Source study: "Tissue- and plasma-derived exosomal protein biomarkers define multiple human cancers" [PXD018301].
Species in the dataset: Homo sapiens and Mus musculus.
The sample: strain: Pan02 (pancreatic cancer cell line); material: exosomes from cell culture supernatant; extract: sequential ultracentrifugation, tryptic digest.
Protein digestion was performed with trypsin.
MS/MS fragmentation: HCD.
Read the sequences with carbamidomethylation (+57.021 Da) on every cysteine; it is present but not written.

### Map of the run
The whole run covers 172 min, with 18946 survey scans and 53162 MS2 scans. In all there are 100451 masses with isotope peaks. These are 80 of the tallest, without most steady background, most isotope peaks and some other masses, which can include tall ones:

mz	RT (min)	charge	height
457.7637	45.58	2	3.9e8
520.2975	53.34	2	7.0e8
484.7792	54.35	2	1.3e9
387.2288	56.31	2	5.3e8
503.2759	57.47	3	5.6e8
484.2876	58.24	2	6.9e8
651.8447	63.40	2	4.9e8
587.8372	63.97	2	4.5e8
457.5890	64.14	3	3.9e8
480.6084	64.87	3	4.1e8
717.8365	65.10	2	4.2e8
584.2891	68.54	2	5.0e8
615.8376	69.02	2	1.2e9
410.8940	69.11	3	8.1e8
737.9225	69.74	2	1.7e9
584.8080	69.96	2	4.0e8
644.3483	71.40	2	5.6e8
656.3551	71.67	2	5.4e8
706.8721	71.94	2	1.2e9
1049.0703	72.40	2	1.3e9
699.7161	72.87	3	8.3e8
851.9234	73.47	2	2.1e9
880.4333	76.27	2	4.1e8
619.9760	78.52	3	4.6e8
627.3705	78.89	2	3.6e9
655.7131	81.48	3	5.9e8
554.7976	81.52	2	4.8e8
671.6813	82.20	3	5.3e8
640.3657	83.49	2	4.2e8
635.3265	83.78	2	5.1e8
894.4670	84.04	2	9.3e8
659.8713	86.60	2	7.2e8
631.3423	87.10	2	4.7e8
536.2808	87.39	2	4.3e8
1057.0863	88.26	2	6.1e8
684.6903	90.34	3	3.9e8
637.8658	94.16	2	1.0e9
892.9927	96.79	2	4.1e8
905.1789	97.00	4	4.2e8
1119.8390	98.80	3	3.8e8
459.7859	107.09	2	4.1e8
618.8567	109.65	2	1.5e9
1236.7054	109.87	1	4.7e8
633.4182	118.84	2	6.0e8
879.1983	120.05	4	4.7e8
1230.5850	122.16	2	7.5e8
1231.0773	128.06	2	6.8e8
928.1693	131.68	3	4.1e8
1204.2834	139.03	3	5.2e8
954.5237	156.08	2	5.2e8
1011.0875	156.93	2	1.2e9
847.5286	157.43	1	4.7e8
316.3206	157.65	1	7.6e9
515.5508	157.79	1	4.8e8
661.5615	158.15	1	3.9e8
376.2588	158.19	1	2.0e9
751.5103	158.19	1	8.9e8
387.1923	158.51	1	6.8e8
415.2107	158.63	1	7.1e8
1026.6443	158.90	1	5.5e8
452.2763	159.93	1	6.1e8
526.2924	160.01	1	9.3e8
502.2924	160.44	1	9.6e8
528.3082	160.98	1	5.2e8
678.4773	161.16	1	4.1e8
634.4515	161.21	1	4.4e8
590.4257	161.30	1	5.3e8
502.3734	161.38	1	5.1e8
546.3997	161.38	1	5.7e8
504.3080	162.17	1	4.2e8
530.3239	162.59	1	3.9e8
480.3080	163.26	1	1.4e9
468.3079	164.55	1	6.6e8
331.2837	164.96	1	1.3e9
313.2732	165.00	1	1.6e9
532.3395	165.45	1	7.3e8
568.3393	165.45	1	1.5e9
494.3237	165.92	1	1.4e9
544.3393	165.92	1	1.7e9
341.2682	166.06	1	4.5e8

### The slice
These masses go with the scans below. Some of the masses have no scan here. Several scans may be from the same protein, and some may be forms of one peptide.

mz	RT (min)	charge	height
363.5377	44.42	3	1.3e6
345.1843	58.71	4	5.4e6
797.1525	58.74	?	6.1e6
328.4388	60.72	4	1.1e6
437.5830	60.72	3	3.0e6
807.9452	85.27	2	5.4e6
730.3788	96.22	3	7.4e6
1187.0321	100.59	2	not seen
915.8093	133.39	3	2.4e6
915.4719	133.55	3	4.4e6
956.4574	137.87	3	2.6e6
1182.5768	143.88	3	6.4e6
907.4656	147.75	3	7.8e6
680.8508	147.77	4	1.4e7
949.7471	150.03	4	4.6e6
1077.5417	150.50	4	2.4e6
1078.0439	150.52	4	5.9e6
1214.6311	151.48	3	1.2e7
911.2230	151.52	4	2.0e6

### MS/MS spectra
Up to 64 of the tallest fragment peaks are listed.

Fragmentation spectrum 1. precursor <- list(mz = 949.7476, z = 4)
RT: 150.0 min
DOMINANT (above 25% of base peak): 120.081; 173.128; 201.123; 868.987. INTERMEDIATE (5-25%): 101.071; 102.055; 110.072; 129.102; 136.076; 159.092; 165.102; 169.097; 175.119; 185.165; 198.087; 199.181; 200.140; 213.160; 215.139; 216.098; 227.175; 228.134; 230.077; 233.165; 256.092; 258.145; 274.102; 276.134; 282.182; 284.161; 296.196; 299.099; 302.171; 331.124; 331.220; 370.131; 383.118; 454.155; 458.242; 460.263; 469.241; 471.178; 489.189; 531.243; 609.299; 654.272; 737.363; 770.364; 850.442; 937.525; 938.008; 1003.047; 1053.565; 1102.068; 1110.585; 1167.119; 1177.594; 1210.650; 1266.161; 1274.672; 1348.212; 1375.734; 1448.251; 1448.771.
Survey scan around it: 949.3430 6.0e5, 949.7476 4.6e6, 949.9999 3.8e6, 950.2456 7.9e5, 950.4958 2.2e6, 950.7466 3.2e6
Top hit: SITNDSAVLSLFQSINTMHPQLLELLNQLDERR (confident)
Protein: Hepatocyte growth factor-regulated tyrosine kinase substrate (Hgs, Q99LI8)
Labelled peaks: a2 173.13, b2 201.12, imm. F 120.08, y14 2+ 868.99, imm. H 110.07, int. TND 331.12, y18 2+ 1110.59, y1 175.12, y20 2+ 1210.65, y3 460.26, int. TN 216.10, y15 2+ 937.53, int. FQ 276.13, int. VL-CO 185.17, y21 2+ 1274.67, imm. Q 101.07, b3 302.17, y22 2+ 1348.21, int. ND 230.08, int. LL-CO 199.18, int. SAV 258.15, y19 2+ 1167.12, int. IN 228.13, y17 2+ 1053.57, y2 331.22, int. VL 213.16, y21-NH3 2+ 1266.16, imm. E 102.06, y16 2+ 1003.05, int. IN-CO 200.14, int. IT 215.14, int. LL 227.18, b3-H2O 284.16, y18-NH3 2+ 1102.07, y24 2+ 1448.25, int. DSA-H2O 256.09, b5 531.24, int. TN-H2O 198.09, int. DSA 274.10, b8-H2O 770.36

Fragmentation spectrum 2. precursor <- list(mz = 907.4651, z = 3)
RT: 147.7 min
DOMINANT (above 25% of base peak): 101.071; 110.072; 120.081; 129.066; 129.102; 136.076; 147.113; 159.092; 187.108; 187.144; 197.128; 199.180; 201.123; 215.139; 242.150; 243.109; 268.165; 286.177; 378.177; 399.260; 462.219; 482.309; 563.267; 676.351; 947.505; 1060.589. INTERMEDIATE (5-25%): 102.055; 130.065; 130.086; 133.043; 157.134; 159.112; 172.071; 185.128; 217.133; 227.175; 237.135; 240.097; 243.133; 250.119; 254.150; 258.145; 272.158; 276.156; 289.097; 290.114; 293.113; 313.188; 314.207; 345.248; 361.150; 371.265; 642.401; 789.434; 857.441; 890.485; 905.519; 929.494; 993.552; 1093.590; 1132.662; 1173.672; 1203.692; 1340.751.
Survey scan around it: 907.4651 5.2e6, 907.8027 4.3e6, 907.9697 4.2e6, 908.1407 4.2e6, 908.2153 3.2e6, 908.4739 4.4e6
Top hit: AGNYEEALQLYQHAVQYFLHVVK (confident)
Protein: Vacuolar protein sorting-associated protein 4B (Vps4b, P46467)
Labelled peaks: imm. Y 136.08, imm. H 110.07, imm. F 120.08, b3 243.11, y1-H2O 129.10, a2 101.07, y1 147.11, b2 129.07, y4 482.31, y10 1203.69, y11 1340.75, y1-NH3 130.09, y18 2+ 1093.59, y3 345.25, y9 1132.66, y7 905.52, y16 2+ 993.55, imm. E 102.06, int. ALQ 313.19

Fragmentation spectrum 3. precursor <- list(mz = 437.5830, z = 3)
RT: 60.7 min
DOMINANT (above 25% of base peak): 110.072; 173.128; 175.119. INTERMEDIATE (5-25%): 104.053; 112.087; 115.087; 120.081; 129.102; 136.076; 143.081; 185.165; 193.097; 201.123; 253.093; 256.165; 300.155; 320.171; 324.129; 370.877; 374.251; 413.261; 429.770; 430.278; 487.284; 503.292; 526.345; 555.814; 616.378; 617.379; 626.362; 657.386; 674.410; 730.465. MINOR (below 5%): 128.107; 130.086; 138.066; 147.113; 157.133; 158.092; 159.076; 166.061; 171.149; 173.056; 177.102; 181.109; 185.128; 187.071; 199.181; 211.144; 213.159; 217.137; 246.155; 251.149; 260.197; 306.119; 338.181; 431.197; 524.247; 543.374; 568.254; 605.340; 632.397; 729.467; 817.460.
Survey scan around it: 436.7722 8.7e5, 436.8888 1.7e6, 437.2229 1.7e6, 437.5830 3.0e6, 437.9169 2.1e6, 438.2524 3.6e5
Top hit: SLHDAIMIVRR (confident)
Protein: T-complex protein 1 subunit eta (Cct7, P80313)
Labelled peaks: imm. H 110.07, a2 173.13, y1 175.12, y8 2+ 487.28, int. HD 253.09, y7 2+ 429.77, y9 2+ 555.81, b2 201.12, y5-NH3 657.39, imm. M 104.05, y9 3+ 370.88, y4-NH3 526.35, imm. R-NH3 112.09, int. HDA 324.13, b3-H2O 320.17, y3-NH3 413.26, int. IV-CO 185.17, y5 674.41, int. DAI 300.16, int. AI-CO 157.13, int. DA-CO 159.08, int. LH 251.15, int. DA 187.07, int. AI 185.13, y4 543.37, b5 524.25, int. DAIM 431.20, b3 338.18, y1-NH3 158.09, int. IV 213.16

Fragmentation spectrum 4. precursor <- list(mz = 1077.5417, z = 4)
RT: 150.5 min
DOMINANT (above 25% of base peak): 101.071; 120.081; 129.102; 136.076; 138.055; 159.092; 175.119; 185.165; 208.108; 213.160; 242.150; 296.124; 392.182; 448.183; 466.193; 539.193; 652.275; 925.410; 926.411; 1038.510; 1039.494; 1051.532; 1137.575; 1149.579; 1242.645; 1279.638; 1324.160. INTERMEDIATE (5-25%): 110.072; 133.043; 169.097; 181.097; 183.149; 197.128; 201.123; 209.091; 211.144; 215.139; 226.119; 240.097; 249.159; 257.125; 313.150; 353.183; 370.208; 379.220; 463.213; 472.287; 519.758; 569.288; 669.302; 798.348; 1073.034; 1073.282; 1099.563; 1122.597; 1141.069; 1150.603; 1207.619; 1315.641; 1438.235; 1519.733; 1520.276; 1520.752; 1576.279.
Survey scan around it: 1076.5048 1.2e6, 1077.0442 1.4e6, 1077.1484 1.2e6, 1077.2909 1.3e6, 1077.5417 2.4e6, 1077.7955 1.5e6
Top hit: QPSCTLQQLVLYDIYWTNEVEEQLRALEEERPSLR at M+1 (fairly confident)
Protein: Ribonuclease inhibitor (Rnh1, Q91VI7)
Labelled peaks: imm. Y 136.08, int. LYD 392.18, imm. W 159.09, b3-NH3 296.12, int. LV 213.16, y1 175.12, y19 2+ 1149.58, b8-NH3 926.41, y21 2+ 1324.16, int. LQ 242.15, b9-H2O 1038.51, a1 101.07, b8-H2O 925.41, b10-H2O 1137.58, b2-H2O 208.11, b9-NH3 1039.49, int. LV-CO 185.17, parent-NH3 4+ 1073.03, b2-NH3 209.09, y6 2+ 379.22, b2 226.12, int. LQQ 370.21, int. QQ 257.13, int. SL 201.12, y4 472.29, imm. C(cam) 133.04, b7-NH3 798.35, y25 2+ 1576.28, y21-NH3 2+ 1315.64, int. TL 215.14, parent-NH3 4+ isotope 1073.28, y19-NH3 2+ 1141.07, int. TL-H2O 197.13, b6-H2O 669.30, b3 313.15, y24 2+ 1519.73

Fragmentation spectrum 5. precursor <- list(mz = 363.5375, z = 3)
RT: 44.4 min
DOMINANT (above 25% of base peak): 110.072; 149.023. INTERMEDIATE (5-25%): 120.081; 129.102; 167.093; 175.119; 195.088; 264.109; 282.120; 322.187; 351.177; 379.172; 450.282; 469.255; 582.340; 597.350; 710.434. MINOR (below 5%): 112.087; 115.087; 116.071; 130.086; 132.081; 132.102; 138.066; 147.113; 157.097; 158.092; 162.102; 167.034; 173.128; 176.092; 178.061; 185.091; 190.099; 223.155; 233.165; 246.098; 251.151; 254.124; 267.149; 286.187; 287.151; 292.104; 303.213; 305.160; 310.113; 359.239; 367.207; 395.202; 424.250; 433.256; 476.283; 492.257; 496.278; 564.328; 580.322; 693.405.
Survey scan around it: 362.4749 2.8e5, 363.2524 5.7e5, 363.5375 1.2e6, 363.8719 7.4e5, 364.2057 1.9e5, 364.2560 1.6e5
Top hit: PSGHLFFRK (confident)
Protein: BRO1 domain-containing protein BROX (Brox, Q8K2Q7)
Labelled peaks: imm. H 110.07, y4 597.35, imm. F 120.08, int. SGH 282.12, y5 710.43, b4 379.17, a4 351.18, y1-H2O 129.10, y3 450.28, int. SGH-H2O 264.11, a2 157.10, y2-NH3 286.19, y4-NH3 580.32, int. SGHL 395.20, b2 185.09, y3-NH3 433.26, imm. R-NH3 112.09, y2 303.21, y5-NH3 693.41, b5 492.26, y1 147.11, y1-NH3 130.09, y6 2+ 424.25, int. LFFR 564.33, y8 2+ 496.28

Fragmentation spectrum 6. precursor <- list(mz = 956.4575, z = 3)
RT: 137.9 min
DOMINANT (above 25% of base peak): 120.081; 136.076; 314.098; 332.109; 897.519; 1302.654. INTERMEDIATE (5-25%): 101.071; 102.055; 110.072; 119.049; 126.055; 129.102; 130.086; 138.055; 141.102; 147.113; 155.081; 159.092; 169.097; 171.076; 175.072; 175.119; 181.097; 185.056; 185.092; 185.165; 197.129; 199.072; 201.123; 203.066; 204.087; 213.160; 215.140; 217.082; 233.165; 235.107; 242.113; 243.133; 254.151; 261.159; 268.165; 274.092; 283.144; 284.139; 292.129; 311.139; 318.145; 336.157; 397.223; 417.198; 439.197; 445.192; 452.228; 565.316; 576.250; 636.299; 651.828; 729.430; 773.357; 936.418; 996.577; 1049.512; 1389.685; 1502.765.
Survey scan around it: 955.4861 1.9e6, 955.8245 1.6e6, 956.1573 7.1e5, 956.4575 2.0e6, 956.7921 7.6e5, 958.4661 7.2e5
Top hit: DSEIFYQFTSFLSPGVIYHCDLTK (fairly confident)
Protein: Prolyl endopeptidase (Prep, Q9QUR6)
Labelled peaks: imm. Y 136.08, b3-H2O 314.10, imm. F 120.08, b3 332.11, y11 1302.65, imm. E 102.06, b4 445.19, y12 1389.69, b2-H2O 185.06, int. FY-CO 283.14, imm. Q 101.07, y7 936.42, int. VI-CO 185.17, int. YQ 292.13, y1-H2O 129.10, y1 147.11, y6 773.36, b2 203.07, imm. H 110.07, int. VI 213.16, y8 1049.51, int. FY 311.14, int. FYQ 439.20, int. LS 201.12, y5 636.30, int. FTS-H2O 318.15, int. SE-H2O 199.07, int. SF 235.11, int. LT-H2O 197.13, int. IF-CO 233.17, int. IF 261.16, int. LT 215.14, int. SE 217.08, int. PG 155.08, y13 1502.77, a4 417.20, int. SP 185.09, int. EI 243.13, y1-NH3 130.09, y11 2+ 651.83, int. PGV 254.15, int. FTS 336.16, a2 175.07, int. SPG 242.11

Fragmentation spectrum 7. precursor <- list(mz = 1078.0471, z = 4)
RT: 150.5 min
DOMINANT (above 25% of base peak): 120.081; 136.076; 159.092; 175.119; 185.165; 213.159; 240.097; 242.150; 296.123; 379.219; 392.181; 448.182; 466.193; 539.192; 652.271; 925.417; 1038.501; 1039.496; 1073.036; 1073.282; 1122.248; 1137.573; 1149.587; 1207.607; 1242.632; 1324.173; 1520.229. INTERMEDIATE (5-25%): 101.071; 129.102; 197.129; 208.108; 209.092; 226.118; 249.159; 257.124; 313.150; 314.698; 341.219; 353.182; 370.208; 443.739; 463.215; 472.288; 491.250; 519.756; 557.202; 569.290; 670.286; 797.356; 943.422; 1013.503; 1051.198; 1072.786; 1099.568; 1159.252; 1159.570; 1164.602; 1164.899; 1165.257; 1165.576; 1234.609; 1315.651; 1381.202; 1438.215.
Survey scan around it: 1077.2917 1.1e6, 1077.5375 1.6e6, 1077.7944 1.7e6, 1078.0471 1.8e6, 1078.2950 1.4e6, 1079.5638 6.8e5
Top hit: QPSCTLQQLVLYDIYWTNEVEEQLRALEEERPSLR at M+3 (fairly confident)
Protein: Ribonuclease inhibitor (Rnh1, Q91VI7)
Labelled peaks: imm. Y 136.08, parent-NH3 4+ isotope 1073.28, int. LYD 392.18, b3-NH3 296.12, imm. W 159.09, b9-NH3 1039.50, y19 2+ 1149.59, parent-NH3 4+ 1073.04, y21 2+ 1324.17, int. LV 213.16, b8-H2O 925.42, y20 2+ 1242.63, b10-H2O 1137.57, int. LQ 242.15, y1 175.12, int. LV-CO 185.17, b9-H2O 1038.50, y6 2+ 379.22, b2-H2O 208.11, y6-H2O 2+ 370.21, a1 101.07, y25 3+ 1051.20, b2-NH3 209.09, b5-NH3 557.20, y4 472.29, y5 2+ 314.70, y24 3+ 1013.50, b6-NH3 670.29, y23 2+ 1438.22, int. QQ 257.12, y21-NH3 2+ 1315.65, b8 943.42, y28 3+ 1164.60, parent-H2O 4+ 1072.79, int. VLYD 491.25, int. QLV 341.22, b3 313.15, b7-H2O 797.36, b2 226.12, y7 2+ 443.74

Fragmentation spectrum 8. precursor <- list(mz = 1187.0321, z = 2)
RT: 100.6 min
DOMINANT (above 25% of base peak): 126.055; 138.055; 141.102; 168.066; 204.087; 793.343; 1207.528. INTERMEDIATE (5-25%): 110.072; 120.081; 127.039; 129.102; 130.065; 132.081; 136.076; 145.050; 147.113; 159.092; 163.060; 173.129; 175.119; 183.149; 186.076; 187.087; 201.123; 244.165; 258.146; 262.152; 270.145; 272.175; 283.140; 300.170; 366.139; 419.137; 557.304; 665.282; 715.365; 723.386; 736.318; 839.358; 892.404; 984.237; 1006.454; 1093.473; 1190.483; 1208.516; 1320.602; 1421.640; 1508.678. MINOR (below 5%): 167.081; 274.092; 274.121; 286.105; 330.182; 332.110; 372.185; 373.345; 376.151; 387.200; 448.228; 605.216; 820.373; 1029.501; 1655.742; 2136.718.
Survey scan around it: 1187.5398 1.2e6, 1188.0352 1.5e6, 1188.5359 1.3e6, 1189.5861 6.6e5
Top hit: LWSSEDFSTINSNVGAGCWSR (confident)
Protein: Galactocerebrosidase (Galc, P54818)
Labelled peaks: y7 793.34, y11 1207.53, b2 300.17, y1 175.12, y12 1320.60, a2 272.18, imm. F 120.08, imm. W 159.09, y10 1093.47, y13 1421.64, y8 892.40, y14 1508.68, y5 665.28, y11-NH3 1190.48, int. SSED 419.14, y9 1006.45, y6 736.32, y2 262.15, y15 1655.74, y3 448.23, b3 387.20, int. SED 332.11

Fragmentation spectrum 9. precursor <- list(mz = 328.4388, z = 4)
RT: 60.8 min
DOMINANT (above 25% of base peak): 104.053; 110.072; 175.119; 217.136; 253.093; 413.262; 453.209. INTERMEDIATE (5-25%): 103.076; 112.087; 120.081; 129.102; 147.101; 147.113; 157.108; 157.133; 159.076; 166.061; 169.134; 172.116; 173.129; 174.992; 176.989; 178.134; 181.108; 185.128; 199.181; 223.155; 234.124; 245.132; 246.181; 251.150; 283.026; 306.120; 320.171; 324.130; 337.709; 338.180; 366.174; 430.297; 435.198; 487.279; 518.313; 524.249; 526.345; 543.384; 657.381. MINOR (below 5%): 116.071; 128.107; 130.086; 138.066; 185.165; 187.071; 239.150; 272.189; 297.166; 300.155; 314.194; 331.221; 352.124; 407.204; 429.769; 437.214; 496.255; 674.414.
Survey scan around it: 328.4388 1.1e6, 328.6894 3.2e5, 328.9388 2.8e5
Same neutral mass as scan 3, in a different charge state and at about the same time. Shared peaks include that scan's b3, b5, y1, y5, y7 2+ and y8 2+.
Top hit: SLHDAIMIVRR (confident)
Protein: T-complex protein 1 subunit eta (Cct7, P80313)
Labelled peaks: imm. H 110.07, y1 175.12, int. IM-CO 217.14, int. HD 253.09, y3-NH3 413.26, imm. M 104.05, b4 453.21, a2 173.13, y4-NH3 526.35, y5 2+ 337.71, y3 430.30, b5 524.25, int. LH 251.15, imm. R-NH3 112.09, int. HDA 324.13, y8 2+ 487.28, int. AI-CO 157.13, y5-NH3 657.38, b3 338.18, int. LH-CO 223.16, b4-H2O 435.20, b3-H2O 320.17, int. IM 245.13, int. AI 185.13, y1-H2O 157.11, int. LHD 366.17, int. DA-CO 159.08, y4 2+ 272.19, int. DA 187.07, a5 496.26, y2 331.22, y7 2+ 429.77, int. DAI 300.16, int. LHDA 437.21, y2-NH3 314.19, y5 674.41

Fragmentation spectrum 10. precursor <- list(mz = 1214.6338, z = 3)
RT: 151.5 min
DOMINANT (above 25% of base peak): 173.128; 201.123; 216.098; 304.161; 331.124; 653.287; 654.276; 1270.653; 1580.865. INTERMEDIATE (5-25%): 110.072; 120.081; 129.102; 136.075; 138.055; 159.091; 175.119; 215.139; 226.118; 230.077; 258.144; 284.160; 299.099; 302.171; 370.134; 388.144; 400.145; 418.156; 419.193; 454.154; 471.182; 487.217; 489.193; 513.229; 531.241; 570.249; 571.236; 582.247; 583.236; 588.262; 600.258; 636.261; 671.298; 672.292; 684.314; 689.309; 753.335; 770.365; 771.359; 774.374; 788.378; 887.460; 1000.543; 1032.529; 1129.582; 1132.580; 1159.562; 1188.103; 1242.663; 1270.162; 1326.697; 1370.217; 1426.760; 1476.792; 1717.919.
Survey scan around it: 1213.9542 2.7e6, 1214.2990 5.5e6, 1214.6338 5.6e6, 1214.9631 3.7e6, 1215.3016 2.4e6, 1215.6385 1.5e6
Top hit: SITNDSAVLSLFQSINTMHPQLLELLNQLDER at M+2 (confident)
Protein: Hepatocyte growth factor-regulated tyrosine kinase substrate (Hgs, Q99LI8)
Labelled peaks: y2 304.16, y13 1580.87, a2 173.13, int. TND 331.12, b2 201.12, int. TN 216.10, y1 175.12, b7-H2O 671.30, y23 2+ 1370.22, imm. F 120.08, y24 2+ 1426.76, y6 774.37, b8-H2O 770.37, y14 1717.92, b5 531.24, y9 1129.58, y21 2+ 1270.16, imm. H 110.07, y8 1000.54, b3 302.17, y7 887.46, b8-NH3 771.36, b5-H2O 513.23, y10 1242.66, y19 2+ 1132.58, int. ND 230.08, int. IT 215.14, int. TNDS 418.16, b8 788.38, int. SAV 258.14, y22 2+ 1326.70, int. NDSA 388.14, b7 689.31, y20-NH3 2+ 1188.10, b3-H2O 284.16, y3 419.19, y17 2+ 1032.53, b6-H2O 600.26, int. PQ 226.12

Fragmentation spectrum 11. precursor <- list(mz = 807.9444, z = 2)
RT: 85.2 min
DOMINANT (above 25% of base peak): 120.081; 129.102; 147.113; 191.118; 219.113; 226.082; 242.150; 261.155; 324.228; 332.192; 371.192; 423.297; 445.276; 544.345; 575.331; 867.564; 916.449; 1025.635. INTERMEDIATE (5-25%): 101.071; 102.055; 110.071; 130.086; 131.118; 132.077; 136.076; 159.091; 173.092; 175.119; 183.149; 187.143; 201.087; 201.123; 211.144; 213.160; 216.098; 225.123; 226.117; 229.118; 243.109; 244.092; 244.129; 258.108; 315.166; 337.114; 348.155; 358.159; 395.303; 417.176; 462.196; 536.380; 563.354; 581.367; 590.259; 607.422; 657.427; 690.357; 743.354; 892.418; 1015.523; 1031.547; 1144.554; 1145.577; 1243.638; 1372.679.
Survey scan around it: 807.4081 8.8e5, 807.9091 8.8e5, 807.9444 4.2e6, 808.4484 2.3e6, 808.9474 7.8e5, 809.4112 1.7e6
Top hit: FAENQGTPLLVIANK (confident)
Protein: ADP-ribosylation factor-like protein 4C (Arl4c, P61208)
Labelled peaks: imm. F 120.08, y8 867.56, b2 219.11, y4 445.28, a2 191.12, y3 332.19, y1-H2O 129.10, y10 1025.64, y2 261.16, int. PLLV 423.30, int. PLL 324.23, int. EN-H2O 226.08, y1 147.11, y5 544.35, int. NQ 243.11, b3 348.16, int. PL 211.14, int. PL-CO 183.15, y6 657.43, int. EN-CO 216.10, imm. Q 101.07, int. PLLVI 536.38, int. EN 244.09, b4 462.20, int. AE-CO 173.09, imm. E 102.06, y1-NH3 130.09, int. AE 201.09, y2-NH3 244.13, y3-NH3 315.17, int. LV 213.16, b5 590.26

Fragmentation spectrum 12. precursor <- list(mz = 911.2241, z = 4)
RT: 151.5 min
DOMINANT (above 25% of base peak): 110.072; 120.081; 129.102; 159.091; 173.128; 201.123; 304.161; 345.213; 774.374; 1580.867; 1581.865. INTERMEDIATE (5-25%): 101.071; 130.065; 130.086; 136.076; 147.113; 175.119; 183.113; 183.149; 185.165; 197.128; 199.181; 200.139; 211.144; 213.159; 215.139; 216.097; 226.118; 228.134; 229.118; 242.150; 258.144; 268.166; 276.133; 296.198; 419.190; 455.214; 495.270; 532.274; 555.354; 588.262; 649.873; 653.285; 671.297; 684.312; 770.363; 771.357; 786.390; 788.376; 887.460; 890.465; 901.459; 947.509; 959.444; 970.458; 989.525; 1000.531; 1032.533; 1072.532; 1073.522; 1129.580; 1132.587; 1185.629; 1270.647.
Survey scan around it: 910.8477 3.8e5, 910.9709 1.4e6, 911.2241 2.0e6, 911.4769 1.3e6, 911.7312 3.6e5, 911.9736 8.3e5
Top hit: SITNDSAVLSLFQSINTMHPQLLELLNQLDER at M+2 (fairly confident) or SITNDSAVLSLFQ[Deamidated]SINTMHPQLLELLNQLDER at M+1 (doubtful)
A deamidated peptide is hard to tell from a heavier isotope of the unmodified one.
Protein: Hepatocyte growth factor-regulated tyrosine kinase substrate (Hgs, Q99LI8)
Labelled peaks, taking the likeliest candidate: imm. F 120.08, a2 173.13, y2 304.16, b2 201.12, y6 774.37, imm. H 110.07, y13 isotope 1581.87, y13 1580.87, y1 175.12, y19 2+ 1132.59, imm. Q 101.07, y7 887.46, int. FQ 276.13, int. IT-H2O 197.13, b8 788.38, int. IT 215.14, b8-H2O 770.36, int. VL-CO 185.17, int. IN 228.13, b2-H2O 183.11, y8 1000.53, int. QL 242.15, int. LD 229.12, int. TN 216.10, int. PQ 226.12, b7-H2O 671.30, int. VL 213.16, y17 2+ 1032.53, y9 1129.58, int. IN-CO 200.14, y4 532.27, b8-NH3 771.36, y3 419.19, b9 901.46, int. SAV 258.14

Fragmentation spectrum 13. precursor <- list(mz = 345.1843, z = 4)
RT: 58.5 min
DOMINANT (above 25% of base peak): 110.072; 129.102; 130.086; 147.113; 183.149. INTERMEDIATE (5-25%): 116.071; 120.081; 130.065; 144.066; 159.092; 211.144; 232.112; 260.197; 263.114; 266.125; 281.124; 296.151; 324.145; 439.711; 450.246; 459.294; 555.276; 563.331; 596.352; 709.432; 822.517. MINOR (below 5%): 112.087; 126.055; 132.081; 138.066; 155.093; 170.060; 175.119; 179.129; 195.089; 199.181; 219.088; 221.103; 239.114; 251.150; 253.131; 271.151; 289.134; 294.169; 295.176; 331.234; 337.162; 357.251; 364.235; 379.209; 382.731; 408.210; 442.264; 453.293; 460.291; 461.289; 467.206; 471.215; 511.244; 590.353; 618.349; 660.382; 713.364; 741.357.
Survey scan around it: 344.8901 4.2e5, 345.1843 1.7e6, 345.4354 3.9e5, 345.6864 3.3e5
Top hit: [Acetyl]-THWFHRNPLK (confident)
Protein: BRO1 domain-containing protein BROX (Brox, Q8K2Q7)
Labelled peaks: imm. H 110.07, int. PL-CO 183.15, y1-NH3 130.09, y1-H2O 129.10, y1 147.11, imm. F 120.08, int. PL 211.14, imm. W 159.09, b2 281.12, int. HW 324.15, a1 116.07, y2 260.20, int. HW-CO 296.15, b2-H2O 263.11, b1 144.07, int. FHRN 555.28, int. RN 271.15, y3 357.25, b7 2+ 511.24, imm. R-NH3 112.09, a2 253.13, int. HRN 408.21, y6 2+ 382.73, int. HWF 471.22, y3 2+ 179.13, b3 467.21, int. HR 294.17

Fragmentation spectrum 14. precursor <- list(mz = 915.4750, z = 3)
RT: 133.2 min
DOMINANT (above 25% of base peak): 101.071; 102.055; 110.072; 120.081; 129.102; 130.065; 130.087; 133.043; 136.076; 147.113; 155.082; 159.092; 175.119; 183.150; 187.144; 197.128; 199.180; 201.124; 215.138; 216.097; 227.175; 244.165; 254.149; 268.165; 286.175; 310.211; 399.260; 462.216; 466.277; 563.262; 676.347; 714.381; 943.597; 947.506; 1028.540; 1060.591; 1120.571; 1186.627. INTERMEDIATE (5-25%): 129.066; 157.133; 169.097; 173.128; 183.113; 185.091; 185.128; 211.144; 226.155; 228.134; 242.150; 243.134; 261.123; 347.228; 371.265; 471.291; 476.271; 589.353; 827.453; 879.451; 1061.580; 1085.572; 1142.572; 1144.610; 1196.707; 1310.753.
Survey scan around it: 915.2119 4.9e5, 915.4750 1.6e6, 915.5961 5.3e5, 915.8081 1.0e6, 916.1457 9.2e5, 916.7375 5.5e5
Top hit: SLRELDLSNNCMGGPGVLQLLESLK at M+1 (confident)
Protein: Ribonuclease inhibitor (Rnh1, Q91VI7)
Labelled peaks: y1-H2O 129.10, imm. Q 101.07, y1 147.11, b6 714.38, b2 201.12, y5-H2O 2+ 286.18, y21-H2O 2+ 1120.57, y8 943.60, int. PGV 254.15, imm. C(cam) 133.04, y1-NH3 130.09, b9 1028.54, imm. E 102.06, y13 1310.75, y3 347.23, y11 1196.71, a2 173.13, b7 827.45, b2-H2O 183.11, y4 476.27, y5 589.35, b10 1142.57

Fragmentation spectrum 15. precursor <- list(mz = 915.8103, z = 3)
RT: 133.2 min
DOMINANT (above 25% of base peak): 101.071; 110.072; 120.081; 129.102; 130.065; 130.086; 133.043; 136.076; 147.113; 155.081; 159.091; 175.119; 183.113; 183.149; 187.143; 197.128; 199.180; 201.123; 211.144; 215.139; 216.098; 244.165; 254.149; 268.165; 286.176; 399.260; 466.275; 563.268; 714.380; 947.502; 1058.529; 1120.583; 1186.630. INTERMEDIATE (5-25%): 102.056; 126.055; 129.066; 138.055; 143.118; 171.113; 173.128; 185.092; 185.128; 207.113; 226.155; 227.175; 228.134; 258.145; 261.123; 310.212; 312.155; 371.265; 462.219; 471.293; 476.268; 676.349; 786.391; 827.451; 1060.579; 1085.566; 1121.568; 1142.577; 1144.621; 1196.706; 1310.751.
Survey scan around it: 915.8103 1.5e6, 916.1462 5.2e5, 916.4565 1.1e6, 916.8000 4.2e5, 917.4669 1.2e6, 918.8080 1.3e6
Top hit: SLRELDLSNNCMGGPGVLQLLESLK at M+2 (fairly confident)
Protein: Ribonuclease inhibitor (Rnh1, Q91VI7)
Labelled peaks: y1-H2O 129.10, y1 147.11, b2 201.12, b6 714.38, imm. C(cam) 133.04, y21-H2O 2+ 1120.58, imm. Q 101.07, y5-H2O 2+ 286.18, y1-NH3 130.09, b2-H2O 183.11, b7 827.45, a2 173.13, y13 1310.75, imm. E 102.06, y4 476.27, b10 1142.58, y11 1196.71

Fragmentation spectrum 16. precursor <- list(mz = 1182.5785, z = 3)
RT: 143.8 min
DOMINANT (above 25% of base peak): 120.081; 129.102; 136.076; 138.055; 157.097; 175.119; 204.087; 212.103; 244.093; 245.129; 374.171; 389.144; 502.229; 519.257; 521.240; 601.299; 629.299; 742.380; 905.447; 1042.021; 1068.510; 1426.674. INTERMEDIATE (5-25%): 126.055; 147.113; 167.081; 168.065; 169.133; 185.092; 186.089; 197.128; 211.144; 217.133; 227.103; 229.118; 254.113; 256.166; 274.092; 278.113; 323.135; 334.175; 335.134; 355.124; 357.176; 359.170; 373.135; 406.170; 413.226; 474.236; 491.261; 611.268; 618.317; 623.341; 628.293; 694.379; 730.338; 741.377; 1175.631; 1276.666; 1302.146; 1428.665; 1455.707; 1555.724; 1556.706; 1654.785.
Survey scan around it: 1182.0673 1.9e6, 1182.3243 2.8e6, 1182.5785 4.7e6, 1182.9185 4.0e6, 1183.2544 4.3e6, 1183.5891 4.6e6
Top hit: ANYGLVEPVPFEFPPMSAHWTPEALAAFDLTK (fairly confident)
Protein: BRO1 domain-containing protein BROX (Brox, Q8K2Q7)
Labelled peaks: imm. Y 136.08, b26 2+ 1426.67, imm. F 120.08, y1-H2O 129.10, int. PFE 374.17, b4-NH3 389.14, b6-NH3 601.30, b5-NH3 502.23, int. PFEF 521.24, b5 519.26, y19 2+ 1042.02, b4 406.17, y11 1175.63, b2 186.09, int. ALA 256.17, y23 2+ 1302.15, a5 491.26, int. YGL 334.18, b7-NH3 730.34, int. NYG 335.13, y1 147.11, y5 623.34, b6 618.32, y12 1276.67, y6 694.38, y26-H2O 2+ 1455.71

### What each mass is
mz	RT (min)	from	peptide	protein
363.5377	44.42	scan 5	PSGHLFFRK	Brox
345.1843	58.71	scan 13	[Acetyl]-THWFHRNPLK	Brox
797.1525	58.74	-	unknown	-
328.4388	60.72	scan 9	SLHDAIMIVRR	Cct7
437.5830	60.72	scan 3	SLHDAIMIVRR	Cct7
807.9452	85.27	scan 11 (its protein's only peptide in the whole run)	FAENQGTPLLVIANK	Arl4c (rests on one peptide)
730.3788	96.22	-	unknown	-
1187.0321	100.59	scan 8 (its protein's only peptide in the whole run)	LWSSEDFSTINSNVGAGCWSR	Galc (rests on one peptide)
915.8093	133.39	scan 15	SLRELDLSNNCMGGPGVLQLLESLK at M+2	Rnh1
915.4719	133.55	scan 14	SLRELDLSNNCMGGPGVLQLLESLK at M+1	Rnh1
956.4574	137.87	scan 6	DSEIFYQFTSFLSPGVIYHCDLTK	Prep
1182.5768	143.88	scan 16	ANYGLVEPVPFEFPPMSAHWTPEALAAFDLTK	Brox
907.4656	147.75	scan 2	AGNYEEALQLYQHAVQYFLHVVK	Vps4b
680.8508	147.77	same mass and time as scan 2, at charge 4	AGNYEEALQLYQHAVQYFLHVVK	Vps4b
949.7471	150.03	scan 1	SITNDSAVLSLFQSINTMHPQLLELLNQLDERR	Hgs
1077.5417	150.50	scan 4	QPSCTLQQLVLYDIYWTNEVEEQLRALEEERPSLR at M+1	Rnh1
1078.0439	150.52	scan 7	QPSCTLQQLVLYDIYWTNEVEEQLRALEEERPSLR at M+3	Rnh1
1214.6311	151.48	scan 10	SITNDSAVLSLFQSINTMHPQLLELLNQLDER at M+2	Hgs
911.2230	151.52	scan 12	SITNDSAVLSLFQSINTMHPQLLELLNQLDER at M+2	Hgs

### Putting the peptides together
- Scans 1, 10 and 12: 2 peptides of Hepatocyte growth factor-regulated tyrosine kinase substrate (Hgs, Q99LI8). These scans cover residues 430-462 of its 775 residues.
- Scans 4, 7, 14 and 15: 2 peptides of Ribonuclease inhibitor (Rnh1, Q91VI7). These scans cover residues 394-453 of its 456 residues.
- Scans 5, 13 and 16: 3 peptides of BRO1 domain-containing protein BROX (Brox, Q8K2Q7). These scans cover residues 2-11, 303-311 and 346-377 of its 411 residues.